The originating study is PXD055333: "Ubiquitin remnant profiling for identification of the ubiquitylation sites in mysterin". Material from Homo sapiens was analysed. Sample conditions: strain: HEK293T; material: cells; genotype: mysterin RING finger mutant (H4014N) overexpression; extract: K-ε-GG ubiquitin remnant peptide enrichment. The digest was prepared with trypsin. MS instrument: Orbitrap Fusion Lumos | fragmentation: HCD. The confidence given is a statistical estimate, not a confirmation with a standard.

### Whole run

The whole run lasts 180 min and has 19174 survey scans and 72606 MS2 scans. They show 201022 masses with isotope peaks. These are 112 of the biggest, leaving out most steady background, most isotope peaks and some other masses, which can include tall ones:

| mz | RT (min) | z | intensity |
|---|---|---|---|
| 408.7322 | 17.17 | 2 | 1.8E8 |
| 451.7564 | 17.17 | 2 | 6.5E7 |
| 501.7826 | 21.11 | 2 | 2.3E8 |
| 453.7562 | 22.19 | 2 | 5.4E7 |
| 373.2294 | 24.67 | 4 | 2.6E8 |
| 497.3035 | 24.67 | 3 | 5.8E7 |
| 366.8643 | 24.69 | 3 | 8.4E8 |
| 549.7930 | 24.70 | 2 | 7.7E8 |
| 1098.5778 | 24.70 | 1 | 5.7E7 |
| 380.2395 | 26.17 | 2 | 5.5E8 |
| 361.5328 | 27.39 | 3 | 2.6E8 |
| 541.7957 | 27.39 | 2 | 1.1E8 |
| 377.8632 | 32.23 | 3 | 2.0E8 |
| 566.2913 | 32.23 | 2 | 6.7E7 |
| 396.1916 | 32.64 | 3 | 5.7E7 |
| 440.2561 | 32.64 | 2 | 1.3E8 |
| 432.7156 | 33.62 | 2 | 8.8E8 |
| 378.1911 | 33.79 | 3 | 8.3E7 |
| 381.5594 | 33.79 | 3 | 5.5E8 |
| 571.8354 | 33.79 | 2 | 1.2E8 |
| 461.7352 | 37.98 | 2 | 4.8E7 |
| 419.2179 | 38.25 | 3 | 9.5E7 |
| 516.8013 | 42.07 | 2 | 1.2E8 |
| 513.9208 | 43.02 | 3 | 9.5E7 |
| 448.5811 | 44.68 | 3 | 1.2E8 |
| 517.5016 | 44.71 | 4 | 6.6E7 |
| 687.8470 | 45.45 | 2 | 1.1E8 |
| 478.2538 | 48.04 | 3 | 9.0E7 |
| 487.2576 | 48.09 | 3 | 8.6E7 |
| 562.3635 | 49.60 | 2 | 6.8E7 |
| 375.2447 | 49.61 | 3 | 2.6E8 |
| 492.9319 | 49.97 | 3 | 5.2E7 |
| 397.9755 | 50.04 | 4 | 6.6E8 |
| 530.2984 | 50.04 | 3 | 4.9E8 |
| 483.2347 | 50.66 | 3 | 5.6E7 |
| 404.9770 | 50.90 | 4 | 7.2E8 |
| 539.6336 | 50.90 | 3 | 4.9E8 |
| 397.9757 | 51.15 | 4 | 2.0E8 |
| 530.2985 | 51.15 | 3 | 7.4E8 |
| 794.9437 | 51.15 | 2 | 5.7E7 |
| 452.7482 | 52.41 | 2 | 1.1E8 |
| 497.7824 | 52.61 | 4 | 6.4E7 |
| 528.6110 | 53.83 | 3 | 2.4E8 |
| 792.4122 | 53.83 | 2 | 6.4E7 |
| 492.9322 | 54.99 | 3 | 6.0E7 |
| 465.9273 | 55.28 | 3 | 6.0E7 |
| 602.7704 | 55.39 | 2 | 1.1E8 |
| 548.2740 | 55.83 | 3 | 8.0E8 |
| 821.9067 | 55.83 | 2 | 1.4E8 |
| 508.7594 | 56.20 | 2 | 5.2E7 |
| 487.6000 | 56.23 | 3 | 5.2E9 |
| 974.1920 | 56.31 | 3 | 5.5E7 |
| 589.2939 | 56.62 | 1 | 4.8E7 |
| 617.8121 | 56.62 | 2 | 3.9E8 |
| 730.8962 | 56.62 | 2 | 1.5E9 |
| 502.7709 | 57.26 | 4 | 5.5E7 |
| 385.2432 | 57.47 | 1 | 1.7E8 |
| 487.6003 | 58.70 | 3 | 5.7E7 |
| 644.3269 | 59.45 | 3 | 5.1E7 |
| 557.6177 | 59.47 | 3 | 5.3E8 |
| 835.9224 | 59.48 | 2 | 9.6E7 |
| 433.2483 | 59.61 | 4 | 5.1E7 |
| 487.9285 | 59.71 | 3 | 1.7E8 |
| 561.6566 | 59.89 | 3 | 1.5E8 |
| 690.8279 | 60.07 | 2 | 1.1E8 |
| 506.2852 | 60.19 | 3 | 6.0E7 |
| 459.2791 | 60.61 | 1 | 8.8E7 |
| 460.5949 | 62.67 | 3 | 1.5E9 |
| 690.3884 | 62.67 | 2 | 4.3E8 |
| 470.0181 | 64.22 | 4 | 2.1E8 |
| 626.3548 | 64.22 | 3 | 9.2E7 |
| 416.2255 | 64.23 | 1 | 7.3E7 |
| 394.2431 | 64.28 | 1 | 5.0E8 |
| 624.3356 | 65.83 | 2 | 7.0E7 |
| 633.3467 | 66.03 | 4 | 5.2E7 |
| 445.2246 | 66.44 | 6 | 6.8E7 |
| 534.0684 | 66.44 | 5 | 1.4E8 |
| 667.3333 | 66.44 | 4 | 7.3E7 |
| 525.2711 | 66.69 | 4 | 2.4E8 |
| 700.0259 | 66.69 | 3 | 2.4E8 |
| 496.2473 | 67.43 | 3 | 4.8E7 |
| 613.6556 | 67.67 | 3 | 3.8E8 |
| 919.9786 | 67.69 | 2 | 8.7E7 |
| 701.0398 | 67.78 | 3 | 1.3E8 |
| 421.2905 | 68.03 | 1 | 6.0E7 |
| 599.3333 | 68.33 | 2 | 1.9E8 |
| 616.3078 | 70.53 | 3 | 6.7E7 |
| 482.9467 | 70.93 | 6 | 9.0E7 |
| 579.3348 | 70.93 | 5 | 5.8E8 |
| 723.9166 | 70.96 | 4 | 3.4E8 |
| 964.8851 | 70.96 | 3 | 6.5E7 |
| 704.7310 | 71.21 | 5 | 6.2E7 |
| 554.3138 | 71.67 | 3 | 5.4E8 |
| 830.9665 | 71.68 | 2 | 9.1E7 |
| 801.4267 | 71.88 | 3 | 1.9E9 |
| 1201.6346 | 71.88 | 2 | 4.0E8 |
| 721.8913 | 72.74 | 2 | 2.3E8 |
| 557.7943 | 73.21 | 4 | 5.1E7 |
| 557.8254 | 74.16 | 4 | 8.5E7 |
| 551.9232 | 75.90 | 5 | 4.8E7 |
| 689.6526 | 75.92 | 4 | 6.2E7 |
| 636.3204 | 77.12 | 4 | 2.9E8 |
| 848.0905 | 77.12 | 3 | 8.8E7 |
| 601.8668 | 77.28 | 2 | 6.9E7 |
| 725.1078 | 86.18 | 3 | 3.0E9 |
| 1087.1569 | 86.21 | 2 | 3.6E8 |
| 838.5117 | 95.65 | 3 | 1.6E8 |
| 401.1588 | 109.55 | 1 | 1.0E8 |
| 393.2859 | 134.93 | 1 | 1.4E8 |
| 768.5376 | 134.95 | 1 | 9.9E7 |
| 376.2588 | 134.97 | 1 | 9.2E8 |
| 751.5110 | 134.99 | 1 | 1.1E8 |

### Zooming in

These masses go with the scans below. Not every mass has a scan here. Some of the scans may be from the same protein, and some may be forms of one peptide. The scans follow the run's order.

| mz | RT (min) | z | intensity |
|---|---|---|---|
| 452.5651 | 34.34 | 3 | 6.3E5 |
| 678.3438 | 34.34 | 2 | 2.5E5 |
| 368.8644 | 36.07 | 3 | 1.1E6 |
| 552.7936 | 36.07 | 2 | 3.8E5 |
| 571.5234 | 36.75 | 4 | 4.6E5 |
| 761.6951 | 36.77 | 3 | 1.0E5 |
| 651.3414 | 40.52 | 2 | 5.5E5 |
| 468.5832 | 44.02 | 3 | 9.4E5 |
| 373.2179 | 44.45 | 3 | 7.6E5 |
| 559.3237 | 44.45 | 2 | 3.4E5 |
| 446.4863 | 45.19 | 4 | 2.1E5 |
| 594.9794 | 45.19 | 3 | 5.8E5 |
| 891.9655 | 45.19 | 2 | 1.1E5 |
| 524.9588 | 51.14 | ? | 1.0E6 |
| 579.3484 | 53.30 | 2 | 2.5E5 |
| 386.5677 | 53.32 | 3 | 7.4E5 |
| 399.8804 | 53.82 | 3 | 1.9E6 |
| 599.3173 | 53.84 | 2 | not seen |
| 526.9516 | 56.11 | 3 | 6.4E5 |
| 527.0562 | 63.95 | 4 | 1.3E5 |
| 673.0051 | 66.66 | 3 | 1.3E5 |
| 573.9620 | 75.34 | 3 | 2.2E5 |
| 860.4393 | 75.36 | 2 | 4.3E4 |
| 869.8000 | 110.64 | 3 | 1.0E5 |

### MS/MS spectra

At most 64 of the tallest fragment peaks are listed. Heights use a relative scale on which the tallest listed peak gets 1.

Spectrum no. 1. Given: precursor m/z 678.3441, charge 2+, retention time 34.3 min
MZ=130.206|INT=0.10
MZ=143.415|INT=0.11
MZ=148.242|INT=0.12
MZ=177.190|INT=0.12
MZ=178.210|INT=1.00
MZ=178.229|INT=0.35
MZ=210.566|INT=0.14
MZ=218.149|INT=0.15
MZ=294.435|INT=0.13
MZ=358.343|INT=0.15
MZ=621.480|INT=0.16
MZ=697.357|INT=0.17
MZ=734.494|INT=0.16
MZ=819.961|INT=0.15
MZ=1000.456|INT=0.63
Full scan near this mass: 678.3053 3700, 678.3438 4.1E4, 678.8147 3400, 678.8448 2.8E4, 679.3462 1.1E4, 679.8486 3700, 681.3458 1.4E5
Fragment assignments:
218.149 y2
697.357 y6
1000.456 y9
Best candidate: K[GG]LSSETYSQAK
Posterior probability: 0.90
Alternatives: none found
Protein: RNA cytosine C(5)-methyltransferase NSUN2 (NSUN2, Q08J23)

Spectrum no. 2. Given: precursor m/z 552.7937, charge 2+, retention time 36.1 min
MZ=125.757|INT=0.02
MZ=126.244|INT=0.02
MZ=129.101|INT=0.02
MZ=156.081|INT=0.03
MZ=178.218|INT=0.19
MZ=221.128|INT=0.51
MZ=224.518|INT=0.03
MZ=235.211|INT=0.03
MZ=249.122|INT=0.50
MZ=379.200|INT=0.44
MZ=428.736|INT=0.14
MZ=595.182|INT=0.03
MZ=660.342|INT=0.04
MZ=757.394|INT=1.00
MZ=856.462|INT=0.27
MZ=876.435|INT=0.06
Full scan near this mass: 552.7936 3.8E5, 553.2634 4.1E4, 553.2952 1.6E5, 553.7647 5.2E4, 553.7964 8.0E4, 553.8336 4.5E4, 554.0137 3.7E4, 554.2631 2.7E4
Fragment assignments:
660.342 y4
757.394 y5
379.200 y5 2+
856.462 y6
428.736 y6 2+
249.122 b2
221.128 a2
Best candidate: TFVPK[GG]NER
Posterior probability: 0.90
Alternatives: none found
Protein: RNA cytosine C(5)-methyltransferase NSUN2 (NSUN2, Q08J23)

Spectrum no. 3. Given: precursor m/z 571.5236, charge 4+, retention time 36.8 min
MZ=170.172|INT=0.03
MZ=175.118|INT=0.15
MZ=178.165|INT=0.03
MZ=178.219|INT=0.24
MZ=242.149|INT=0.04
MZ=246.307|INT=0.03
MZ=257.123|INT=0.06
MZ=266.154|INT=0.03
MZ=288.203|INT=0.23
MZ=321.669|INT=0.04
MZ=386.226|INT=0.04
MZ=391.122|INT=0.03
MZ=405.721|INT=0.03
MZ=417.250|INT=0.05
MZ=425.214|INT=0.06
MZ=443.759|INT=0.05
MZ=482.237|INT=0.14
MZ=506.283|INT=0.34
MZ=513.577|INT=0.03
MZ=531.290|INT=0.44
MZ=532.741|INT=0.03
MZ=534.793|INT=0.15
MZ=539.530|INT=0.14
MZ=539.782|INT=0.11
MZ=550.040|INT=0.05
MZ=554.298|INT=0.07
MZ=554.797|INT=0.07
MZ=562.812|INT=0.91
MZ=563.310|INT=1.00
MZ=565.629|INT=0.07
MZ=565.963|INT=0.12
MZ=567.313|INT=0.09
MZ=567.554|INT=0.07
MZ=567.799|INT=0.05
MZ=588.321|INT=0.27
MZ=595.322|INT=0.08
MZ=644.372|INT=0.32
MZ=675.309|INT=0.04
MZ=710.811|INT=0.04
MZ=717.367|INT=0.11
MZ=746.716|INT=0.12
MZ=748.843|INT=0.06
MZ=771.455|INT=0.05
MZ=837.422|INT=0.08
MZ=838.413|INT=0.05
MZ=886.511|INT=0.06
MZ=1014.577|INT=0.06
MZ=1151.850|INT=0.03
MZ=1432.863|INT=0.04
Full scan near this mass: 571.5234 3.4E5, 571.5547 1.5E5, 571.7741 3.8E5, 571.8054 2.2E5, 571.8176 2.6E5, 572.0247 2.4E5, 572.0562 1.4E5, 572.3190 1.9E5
Fragment assignments:
175.118 y1
417.250 y2
531.290 y4
266.154 y4 2+
588.321 y5
717.367 y6
242.149 b2
Best candidate: LQQQQRPEDAEDGAEGGGK[GG]R
Posterior probability: 0.90
Alternatives: none found
Protein: RNA cytosine C(5)-methyltransferase NSUN2 (NSUN2, Q08J23)

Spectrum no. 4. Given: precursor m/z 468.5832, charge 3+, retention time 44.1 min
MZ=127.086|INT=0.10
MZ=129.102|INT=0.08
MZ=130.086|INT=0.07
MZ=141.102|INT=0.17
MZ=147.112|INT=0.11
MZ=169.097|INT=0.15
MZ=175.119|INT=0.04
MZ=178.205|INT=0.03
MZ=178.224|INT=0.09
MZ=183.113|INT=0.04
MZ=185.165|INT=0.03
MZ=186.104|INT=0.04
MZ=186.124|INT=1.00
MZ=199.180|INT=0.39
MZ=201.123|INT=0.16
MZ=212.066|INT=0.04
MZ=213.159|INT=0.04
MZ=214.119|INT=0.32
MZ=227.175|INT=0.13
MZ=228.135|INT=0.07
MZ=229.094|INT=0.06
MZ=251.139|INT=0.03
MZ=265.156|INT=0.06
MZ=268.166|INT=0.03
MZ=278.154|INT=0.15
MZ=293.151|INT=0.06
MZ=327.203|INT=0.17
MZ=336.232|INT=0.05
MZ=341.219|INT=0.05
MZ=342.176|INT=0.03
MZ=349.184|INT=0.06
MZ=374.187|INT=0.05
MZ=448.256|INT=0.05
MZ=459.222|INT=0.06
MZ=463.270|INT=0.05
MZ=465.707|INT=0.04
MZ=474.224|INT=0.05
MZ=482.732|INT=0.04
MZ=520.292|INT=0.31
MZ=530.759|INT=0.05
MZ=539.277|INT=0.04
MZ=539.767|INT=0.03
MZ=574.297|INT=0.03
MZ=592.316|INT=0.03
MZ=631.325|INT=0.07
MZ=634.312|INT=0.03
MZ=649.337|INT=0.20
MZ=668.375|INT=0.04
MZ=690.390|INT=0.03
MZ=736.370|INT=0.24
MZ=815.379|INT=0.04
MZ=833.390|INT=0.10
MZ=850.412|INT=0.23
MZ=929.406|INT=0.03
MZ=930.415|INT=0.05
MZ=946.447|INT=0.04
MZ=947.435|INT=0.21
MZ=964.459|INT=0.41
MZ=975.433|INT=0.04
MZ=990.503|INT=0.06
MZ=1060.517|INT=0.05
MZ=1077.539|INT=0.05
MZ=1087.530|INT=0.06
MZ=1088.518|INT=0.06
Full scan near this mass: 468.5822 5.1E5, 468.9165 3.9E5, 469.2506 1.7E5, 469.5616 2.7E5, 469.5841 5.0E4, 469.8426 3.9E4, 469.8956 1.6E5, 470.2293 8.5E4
Fragment assignments:
147.112 y1
278.154 y2
520.292 y3
649.337 y4
736.370 y5
850.412 y6
964.459 y7
482.732 y7 2+
1077.539 y8
539.277 y8 2+
214.119 b2
327.203 b3
668.375 b6
129.102 y1-H2O
130.086 y1-NH3
631.325 y4-H2O
833.390 y6-NH3
946.447 y7-H2O
947.435 y7-NH3
474.224 y7-NH3 2+
1060.517 y8-NH3
530.759 y8-NH3 2+
186.124 a2
185.165 internal VL-CO
199.180 internal LL-CO
213.159 internal VL
227.175 internal LL
228.135 internal LN
229.094 internal NN
341.219 internal LLN
342.176 internal LNN
374.187 internal K[GG]M
459.222 internal SEK[GG]
Best candidate: NVLLNNSEK[GG]MK
Posterior probability: 0.99
Alternatives: none found
Protein: RNA cytosine C(5)-methyltransferase NSUN2 (NSUN2, Q08J23)

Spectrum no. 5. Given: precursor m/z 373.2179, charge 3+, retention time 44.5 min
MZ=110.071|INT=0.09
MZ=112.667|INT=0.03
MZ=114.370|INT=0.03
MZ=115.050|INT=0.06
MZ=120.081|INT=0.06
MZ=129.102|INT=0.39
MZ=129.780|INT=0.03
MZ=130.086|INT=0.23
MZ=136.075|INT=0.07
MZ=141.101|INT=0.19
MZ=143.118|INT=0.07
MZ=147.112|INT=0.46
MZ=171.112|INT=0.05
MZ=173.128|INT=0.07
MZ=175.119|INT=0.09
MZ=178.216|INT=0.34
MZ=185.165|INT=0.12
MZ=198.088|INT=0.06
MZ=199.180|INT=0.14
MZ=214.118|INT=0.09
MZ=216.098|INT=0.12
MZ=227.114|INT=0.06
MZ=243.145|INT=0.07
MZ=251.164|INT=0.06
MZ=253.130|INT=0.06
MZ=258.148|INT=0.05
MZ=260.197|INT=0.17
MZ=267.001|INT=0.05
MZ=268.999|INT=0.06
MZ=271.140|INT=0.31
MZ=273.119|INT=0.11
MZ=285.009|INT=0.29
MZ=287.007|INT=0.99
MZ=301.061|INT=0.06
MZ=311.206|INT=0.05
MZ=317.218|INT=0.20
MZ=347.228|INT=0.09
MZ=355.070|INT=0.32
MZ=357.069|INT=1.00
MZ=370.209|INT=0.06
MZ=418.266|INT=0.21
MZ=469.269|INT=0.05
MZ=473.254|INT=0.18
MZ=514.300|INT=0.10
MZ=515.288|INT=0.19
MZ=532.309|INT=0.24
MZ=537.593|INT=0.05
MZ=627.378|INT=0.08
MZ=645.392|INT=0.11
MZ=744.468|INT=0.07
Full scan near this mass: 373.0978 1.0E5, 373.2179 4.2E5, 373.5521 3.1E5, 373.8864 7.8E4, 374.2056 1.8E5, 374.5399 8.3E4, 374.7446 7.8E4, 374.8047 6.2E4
Fragment assignments:
147.112 y1
260.197 y2
317.218 y3
418.266 y4
532.309 y5
645.392 y6
744.468 y7
473.254 b3
129.102 y1-H2O
130.086 y1-NH3
514.300 y5-H2O
627.378 y6-H2O
273.119 internal NTG
Best candidate: MK[GG]VINTGIK
Posterior probability: 0.99
Alternatives: none found
Protein: RNA cytosine C(5)-methyltransferase NSUN2 (NSUN2, Q08J23)

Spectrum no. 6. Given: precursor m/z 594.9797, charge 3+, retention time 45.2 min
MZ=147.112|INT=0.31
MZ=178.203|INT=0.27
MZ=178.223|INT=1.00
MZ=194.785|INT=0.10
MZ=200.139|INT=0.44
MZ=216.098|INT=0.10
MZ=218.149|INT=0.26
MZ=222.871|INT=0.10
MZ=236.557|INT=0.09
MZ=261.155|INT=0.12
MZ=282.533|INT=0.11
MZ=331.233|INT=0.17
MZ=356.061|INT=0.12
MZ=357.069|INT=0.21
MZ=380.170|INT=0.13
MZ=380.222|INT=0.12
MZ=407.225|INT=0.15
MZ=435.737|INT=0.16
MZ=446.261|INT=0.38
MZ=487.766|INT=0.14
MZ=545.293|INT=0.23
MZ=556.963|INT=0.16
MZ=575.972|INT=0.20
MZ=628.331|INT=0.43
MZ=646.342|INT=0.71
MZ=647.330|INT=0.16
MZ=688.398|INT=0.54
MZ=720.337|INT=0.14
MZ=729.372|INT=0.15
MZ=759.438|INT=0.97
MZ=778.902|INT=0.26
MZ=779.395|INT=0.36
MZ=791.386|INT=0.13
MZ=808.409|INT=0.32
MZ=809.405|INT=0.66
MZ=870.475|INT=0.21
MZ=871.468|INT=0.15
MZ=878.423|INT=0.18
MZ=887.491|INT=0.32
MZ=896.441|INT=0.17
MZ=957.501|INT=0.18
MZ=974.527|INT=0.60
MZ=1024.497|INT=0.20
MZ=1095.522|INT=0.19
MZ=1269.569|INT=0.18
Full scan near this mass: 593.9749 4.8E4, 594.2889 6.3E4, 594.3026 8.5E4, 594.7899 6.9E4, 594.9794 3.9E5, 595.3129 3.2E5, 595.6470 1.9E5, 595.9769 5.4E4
Fragment assignments:
147.112 y1
218.149 y2
331.233 y3
446.261 y4
688.398 y5
759.438 y6
380.222 y6 2+
887.491 y7
974.527 y8
487.766 y8 2+
545.293 b5
646.342 b6
809.405 b7
896.441 b8
1024.497 b9
1095.522 b10
200.139 y2-H2O
870.475 y7-NH3
435.737 y7-NH3 2+
957.501 y8-NH3
628.331 b6-H2O
791.386 b7-H2O
878.423 b8-H2O
216.098 internal SQ
Best candidate: KLSSETYSQAK[GG]DLAK
Posterior probability: 0.99
Alternatives: none found
Protein: RNA cytosine C(5)-methyltransferase NSUN2 (NSUN2, Q08J23)

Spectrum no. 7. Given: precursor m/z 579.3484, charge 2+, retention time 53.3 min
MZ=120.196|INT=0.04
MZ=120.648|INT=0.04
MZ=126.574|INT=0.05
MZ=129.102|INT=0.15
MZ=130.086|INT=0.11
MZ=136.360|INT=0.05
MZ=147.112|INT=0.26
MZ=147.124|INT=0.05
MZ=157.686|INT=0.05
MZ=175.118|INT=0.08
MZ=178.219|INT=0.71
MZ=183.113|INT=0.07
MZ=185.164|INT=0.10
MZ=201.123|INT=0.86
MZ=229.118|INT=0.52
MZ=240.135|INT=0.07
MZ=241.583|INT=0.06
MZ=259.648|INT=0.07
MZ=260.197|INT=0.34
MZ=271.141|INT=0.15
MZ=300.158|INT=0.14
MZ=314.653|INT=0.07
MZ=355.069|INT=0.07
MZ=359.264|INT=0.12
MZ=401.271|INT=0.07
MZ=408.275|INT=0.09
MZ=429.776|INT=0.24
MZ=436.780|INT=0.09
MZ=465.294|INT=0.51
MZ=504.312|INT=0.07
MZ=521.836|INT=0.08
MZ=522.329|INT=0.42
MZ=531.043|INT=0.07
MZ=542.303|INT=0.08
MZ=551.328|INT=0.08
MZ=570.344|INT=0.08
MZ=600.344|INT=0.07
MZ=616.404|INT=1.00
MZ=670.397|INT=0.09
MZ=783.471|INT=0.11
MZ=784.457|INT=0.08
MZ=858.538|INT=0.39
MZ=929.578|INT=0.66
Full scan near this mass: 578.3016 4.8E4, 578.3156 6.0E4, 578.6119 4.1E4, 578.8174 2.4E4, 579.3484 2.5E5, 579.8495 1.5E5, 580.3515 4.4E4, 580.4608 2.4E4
Fragment assignments:
147.112 y1
260.197 y2
359.264 y3
616.404 y6
858.538 y7
429.776 y7 2+
929.578 y8
465.294 y8 2+
521.836 y9 2+
229.118 b2
300.158 b3
542.303 b4
129.102 y1-H2O
130.086 y1-NH3
201.123 a2
570.344 parent-H2O 2+
Best candidate: DLAK[GG]GSIVLK
Posterior probability: 0.99
Alternatives: none found
Protein: RNA cytosine C(5)-methyltransferase NSUN2 (NSUN2, Q08J23)

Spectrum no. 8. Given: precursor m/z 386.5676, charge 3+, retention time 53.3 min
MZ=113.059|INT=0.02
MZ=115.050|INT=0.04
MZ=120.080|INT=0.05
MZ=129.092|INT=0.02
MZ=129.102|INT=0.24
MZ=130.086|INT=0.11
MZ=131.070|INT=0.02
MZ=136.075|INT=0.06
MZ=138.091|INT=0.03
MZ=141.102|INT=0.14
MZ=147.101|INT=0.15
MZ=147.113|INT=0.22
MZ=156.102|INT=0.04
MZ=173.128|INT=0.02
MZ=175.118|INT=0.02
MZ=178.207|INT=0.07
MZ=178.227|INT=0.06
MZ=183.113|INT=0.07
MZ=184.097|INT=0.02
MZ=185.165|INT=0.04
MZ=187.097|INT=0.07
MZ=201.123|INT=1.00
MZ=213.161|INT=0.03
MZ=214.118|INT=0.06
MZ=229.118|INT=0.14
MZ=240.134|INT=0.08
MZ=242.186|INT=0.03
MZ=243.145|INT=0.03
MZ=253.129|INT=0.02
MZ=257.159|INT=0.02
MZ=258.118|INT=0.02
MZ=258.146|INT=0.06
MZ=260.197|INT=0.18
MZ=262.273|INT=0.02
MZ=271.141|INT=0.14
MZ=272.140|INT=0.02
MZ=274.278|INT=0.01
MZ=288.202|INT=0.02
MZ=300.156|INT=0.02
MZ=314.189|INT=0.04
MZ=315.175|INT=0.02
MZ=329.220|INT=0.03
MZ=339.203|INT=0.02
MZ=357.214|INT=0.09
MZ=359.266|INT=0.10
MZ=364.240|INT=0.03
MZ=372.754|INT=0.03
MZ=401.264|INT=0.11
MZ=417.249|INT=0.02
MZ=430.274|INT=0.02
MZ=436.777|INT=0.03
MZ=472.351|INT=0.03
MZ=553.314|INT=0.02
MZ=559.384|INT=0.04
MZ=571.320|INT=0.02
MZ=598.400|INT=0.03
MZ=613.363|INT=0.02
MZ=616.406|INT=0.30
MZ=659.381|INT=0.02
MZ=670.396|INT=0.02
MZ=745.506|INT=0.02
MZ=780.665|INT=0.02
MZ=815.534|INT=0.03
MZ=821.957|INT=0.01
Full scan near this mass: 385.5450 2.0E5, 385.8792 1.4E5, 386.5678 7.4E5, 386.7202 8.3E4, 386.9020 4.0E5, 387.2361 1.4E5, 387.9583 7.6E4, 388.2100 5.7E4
Same neutral mass as scan 7, at another charge and at about the same time. Shared peaks include scan 7's b2, b3, y1, y2, y3 and y6.
Fragment assignments:
147.113 y1
260.197 y2
359.266 y3
472.351 y4
559.384 y5
616.406 y6
229.118 b2
300.156 b3
129.102 y1-H2O
130.086 y1-NH3
242.186 y2-H2O
598.400 y6-H2O
201.123 a2
185.165 internal IV-CO
213.161 internal IV
240.134 internal GSI-H2O
258.146 internal GSI
357.214 internal GSIV
Best candidate: DLAK[GG]GSIVLK
Posterior probability: 0.99
Alternatives: none found
Protein: RNA cytosine C(5)-methyltransferase NSUN2 (NSUN2, Q08J23)

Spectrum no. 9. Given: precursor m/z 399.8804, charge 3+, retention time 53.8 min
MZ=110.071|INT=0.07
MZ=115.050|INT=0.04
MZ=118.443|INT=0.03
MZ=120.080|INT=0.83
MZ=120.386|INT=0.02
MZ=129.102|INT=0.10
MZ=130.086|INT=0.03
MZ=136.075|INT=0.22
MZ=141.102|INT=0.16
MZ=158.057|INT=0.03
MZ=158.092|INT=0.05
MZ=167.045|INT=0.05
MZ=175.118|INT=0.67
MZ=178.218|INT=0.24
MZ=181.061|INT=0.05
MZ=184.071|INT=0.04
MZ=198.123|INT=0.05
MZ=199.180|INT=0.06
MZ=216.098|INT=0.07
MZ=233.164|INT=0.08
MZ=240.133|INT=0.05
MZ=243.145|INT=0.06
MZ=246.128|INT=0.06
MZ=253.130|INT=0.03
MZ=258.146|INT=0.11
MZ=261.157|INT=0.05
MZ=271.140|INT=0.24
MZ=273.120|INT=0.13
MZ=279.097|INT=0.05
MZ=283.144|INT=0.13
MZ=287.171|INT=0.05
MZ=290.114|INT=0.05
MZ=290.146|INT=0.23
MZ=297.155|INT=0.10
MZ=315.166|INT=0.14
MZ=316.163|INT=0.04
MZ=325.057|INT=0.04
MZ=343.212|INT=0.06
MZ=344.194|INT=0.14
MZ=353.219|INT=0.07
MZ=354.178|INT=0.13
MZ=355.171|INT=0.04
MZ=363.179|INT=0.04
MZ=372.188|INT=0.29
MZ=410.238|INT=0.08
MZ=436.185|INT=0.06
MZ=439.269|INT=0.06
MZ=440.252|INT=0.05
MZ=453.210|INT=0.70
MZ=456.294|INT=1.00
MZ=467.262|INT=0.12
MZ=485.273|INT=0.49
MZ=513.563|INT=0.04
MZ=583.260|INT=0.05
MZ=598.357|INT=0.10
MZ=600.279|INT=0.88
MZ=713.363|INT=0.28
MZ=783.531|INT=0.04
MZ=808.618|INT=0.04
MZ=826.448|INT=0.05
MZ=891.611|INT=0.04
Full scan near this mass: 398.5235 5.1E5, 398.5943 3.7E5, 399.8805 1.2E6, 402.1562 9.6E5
Fragment assignments:
175.118 y1
290.146 y2
453.210 y3
600.279 y4
713.363 y5
826.448 y6
372.188 b2
485.273 b3
598.357 b4
158.092 y1-NH3
273.120 y2-NH3
436.185 y3-NH3
354.178 b2-H2O
467.262 b3-H2O
344.194 a2
279.097 internal YD
120.080 Imm-F
136.075 Imm-Y
Best candidate: K[GG]EILFYDR
Posterior probability: 0.99
Alternatives: none found
Protein: RNA cytosine C(5)-methyltransferase NSUN2 (NSUN2, Q08J23)

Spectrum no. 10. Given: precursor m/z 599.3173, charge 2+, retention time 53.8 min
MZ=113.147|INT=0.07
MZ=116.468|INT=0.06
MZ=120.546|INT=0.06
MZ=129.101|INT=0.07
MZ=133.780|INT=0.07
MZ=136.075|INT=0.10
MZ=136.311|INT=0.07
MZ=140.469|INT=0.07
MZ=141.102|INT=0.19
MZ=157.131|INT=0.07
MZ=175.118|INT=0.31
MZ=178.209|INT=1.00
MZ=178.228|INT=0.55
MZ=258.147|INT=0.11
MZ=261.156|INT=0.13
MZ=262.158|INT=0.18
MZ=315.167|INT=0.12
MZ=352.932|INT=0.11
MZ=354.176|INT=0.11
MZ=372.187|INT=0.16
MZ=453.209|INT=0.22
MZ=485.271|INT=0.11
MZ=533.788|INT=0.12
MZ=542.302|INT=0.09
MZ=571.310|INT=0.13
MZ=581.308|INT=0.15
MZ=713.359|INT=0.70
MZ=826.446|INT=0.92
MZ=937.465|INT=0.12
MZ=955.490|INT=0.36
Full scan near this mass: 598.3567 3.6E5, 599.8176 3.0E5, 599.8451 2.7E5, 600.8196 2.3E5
The same neutral mass as scan 9, in a different charge state and at about the same time. Shared peaks include scan 9's b2, b3, y1, y3, y5 and y6.
Fragment assignments:
175.118 y1
453.209 y3
713.359 y5
826.446 y6
955.490 y7
372.187 b2
485.271 b3
354.176 b2-H2O
136.075 Imm-Y
Best candidate: K[GG]EILFYDR
Posterior probability: 0.99
Alternatives: none found
Protein: RNA cytosine C(5)-methyltransferase NSUN2 (NSUN2, Q08J23)

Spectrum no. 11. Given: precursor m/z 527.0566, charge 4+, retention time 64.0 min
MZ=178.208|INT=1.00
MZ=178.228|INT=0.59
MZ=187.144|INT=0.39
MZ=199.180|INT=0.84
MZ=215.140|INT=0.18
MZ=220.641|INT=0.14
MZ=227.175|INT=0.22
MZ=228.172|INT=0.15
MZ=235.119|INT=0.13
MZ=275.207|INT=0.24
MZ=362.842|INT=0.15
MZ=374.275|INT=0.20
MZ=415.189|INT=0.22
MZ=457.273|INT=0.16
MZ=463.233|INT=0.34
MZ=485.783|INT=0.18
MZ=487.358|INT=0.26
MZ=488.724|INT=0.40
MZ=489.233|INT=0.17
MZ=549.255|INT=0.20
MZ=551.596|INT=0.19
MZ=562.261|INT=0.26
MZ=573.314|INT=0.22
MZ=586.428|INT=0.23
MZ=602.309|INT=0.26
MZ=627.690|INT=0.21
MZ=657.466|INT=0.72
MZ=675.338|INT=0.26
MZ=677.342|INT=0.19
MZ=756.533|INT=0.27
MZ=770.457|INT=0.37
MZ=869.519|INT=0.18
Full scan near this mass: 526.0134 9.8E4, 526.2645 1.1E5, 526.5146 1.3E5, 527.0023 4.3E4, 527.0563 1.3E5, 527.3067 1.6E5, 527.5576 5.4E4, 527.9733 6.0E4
Fragment assignments:
275.207 y2
374.275 y3
487.358 y4
586.428 y5
657.466 y6
756.533 y7
227.175 b2
675.338 b12 2+
199.180 a2
Best candidate: ILPHHQNTGGFFVAVLVKK
Posterior probability: 0.90
Alternatives: none found
Protein: RNA cytosine C(5)-methyltransferase NSUN2 (NSUN2, Q08J23)

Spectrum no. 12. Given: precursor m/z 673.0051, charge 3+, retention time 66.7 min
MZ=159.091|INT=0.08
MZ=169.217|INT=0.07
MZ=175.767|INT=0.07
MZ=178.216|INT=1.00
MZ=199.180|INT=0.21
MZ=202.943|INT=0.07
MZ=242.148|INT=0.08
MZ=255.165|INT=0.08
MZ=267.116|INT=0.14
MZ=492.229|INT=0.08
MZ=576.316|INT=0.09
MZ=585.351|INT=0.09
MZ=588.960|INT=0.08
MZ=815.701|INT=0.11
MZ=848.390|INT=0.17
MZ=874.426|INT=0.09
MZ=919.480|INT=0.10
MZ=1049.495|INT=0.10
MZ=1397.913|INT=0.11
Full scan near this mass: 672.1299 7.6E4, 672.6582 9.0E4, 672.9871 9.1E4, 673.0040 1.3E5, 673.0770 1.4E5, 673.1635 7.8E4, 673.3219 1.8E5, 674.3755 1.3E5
Fragment assignments:
848.390 y6
242.148 b2
576.316 b10-H2O 2+
159.091 Imm-W
Best candidate: LQELDAASK[GG]VTEQEWR
Posterior probability: 0.60
Alternatives: other - 0.40
Protein: Clathrin light chain B (CLTB, P09497), if the peptide is right

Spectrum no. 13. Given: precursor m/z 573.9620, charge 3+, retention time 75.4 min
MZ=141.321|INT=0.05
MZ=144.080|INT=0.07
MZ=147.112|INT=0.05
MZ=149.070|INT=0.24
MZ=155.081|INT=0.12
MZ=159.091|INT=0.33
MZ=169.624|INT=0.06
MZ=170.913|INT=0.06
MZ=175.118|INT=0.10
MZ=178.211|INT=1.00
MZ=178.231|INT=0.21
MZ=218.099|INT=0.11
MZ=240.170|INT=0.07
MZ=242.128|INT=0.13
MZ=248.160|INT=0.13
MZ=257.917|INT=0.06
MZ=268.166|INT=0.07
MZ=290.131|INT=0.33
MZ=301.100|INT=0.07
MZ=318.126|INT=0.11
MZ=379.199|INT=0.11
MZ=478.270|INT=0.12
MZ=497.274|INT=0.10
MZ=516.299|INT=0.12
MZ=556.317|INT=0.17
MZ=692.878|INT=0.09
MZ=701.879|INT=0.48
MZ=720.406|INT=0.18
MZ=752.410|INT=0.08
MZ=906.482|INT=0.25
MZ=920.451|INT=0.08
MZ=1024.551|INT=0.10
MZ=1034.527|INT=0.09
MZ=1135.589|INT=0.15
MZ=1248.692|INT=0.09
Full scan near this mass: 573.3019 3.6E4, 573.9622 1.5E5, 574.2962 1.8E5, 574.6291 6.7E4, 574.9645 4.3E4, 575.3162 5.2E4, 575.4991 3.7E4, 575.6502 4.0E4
Fragment assignments:
147.112 y1
248.160 y2
379.199 y3
478.270 y4
720.406 y5
906.482 y6
1135.589 y8
701.879 y11 2+
318.126 b2
692.878 y11-H2O 2+
290.131 a2
155.081 internal PG
268.166 internal PGI
497.274 internal PGITQ
159.091 Imm-W
Best candidate: WMPGITQWK[GG]VMTK
Posterior probability: 0.99
Alternatives: none found
Protein: RNA cytosine C(5)-methyltransferase NSUN2 (NSUN2, Q08J23)

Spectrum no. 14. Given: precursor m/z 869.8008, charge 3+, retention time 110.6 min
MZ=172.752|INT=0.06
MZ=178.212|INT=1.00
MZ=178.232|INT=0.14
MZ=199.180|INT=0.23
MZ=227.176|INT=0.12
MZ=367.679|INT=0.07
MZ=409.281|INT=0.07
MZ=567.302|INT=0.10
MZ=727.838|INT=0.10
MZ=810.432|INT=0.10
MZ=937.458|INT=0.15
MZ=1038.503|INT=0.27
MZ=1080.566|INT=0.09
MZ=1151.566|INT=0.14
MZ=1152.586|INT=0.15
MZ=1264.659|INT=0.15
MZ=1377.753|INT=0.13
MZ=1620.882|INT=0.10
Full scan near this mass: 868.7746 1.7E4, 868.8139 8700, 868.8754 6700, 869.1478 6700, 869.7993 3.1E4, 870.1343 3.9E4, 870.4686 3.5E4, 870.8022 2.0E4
Fragment assignments:
937.458 y7
1038.503 y8
1151.566 y9
1264.659 y10
1377.753 y11
227.176 b2
409.281 b4-H2O
199.180 a2
Best candidate: IITVSMEDVK[GG]ILLTQENPFFR
Posterior probability: 0.90
Alternatives: none found
Protein: RNA cytosine C(5)-methyltransferase NSUN2 (NSUN2, Q08J23)

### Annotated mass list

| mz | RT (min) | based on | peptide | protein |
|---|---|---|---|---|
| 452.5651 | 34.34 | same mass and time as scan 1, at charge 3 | K[GG]LSSETYSQAK | NSUN2 |
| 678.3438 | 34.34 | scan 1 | K[GG]LSSETYSQAK | NSUN2 |
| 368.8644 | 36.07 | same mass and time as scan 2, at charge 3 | TFVPK[GG]NER | NSUN2 |
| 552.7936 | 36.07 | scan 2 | TFVPK[GG]NER | NSUN2 |
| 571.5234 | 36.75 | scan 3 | LQQQQRPEDAEDGAEGGGK[GG]R | NSUN2 |
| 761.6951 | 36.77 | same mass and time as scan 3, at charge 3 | LQQQQRPEDAEDGAEGGGK[GG]R | NSUN2 |
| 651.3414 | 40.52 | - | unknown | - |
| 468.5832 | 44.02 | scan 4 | NVLLNNSEK[GG]MK | NSUN2 |
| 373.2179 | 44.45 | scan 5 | MK[GG]VINTGIK | NSUN2 |
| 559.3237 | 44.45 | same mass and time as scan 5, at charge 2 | MK[GG]VINTGIK | NSUN2 |
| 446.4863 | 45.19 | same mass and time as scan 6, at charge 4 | KLSSETYSQAK[GG]DLAK | NSUN2 |
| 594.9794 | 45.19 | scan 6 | KLSSETYSQAK[GG]DLAK | NSUN2 |
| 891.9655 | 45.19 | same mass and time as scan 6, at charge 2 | KLSSETYSQAK[GG]DLAK | NSUN2 |
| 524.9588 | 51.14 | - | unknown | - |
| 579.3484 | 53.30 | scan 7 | DLAK[GG]GSIVLK | NSUN2 |
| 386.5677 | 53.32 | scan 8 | DLAK[GG]GSIVLK | NSUN2 |
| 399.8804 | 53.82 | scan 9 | K[GG]EILFYDR | NSUN2 |
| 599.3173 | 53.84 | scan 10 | K[GG]EILFYDR | NSUN2 |
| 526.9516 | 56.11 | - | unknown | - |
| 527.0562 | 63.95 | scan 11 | ILPHHQNTGGFFVAVLVKK | NSUN2 |
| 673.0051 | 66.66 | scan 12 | LQELDAASK[GG]VTEQEWR (uncertain) | CLTB, if the peptide is right |
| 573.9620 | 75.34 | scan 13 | WMPGITQWK[GG]VMTK | NSUN2 |
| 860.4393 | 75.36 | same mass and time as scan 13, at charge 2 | WMPGITQWK[GG]VMTK | NSUN2 |
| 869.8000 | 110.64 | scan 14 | IITVSMEDVK[GG]ILLTQENPFFR | NSUN2 |

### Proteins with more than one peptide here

- Scans 1, 2, 3, 4, 5, 6, 7, 8, 9, 10, 11, 13 and 14: 11 peptides of RNA cytosine C(5)-methyltransferase NSUN2 (NSUN2, Q08J23). These scans cover residues 10-29, 257-264, 357-369, 412-430, 569-586, 619-660 and 688-695 of its 767 residues.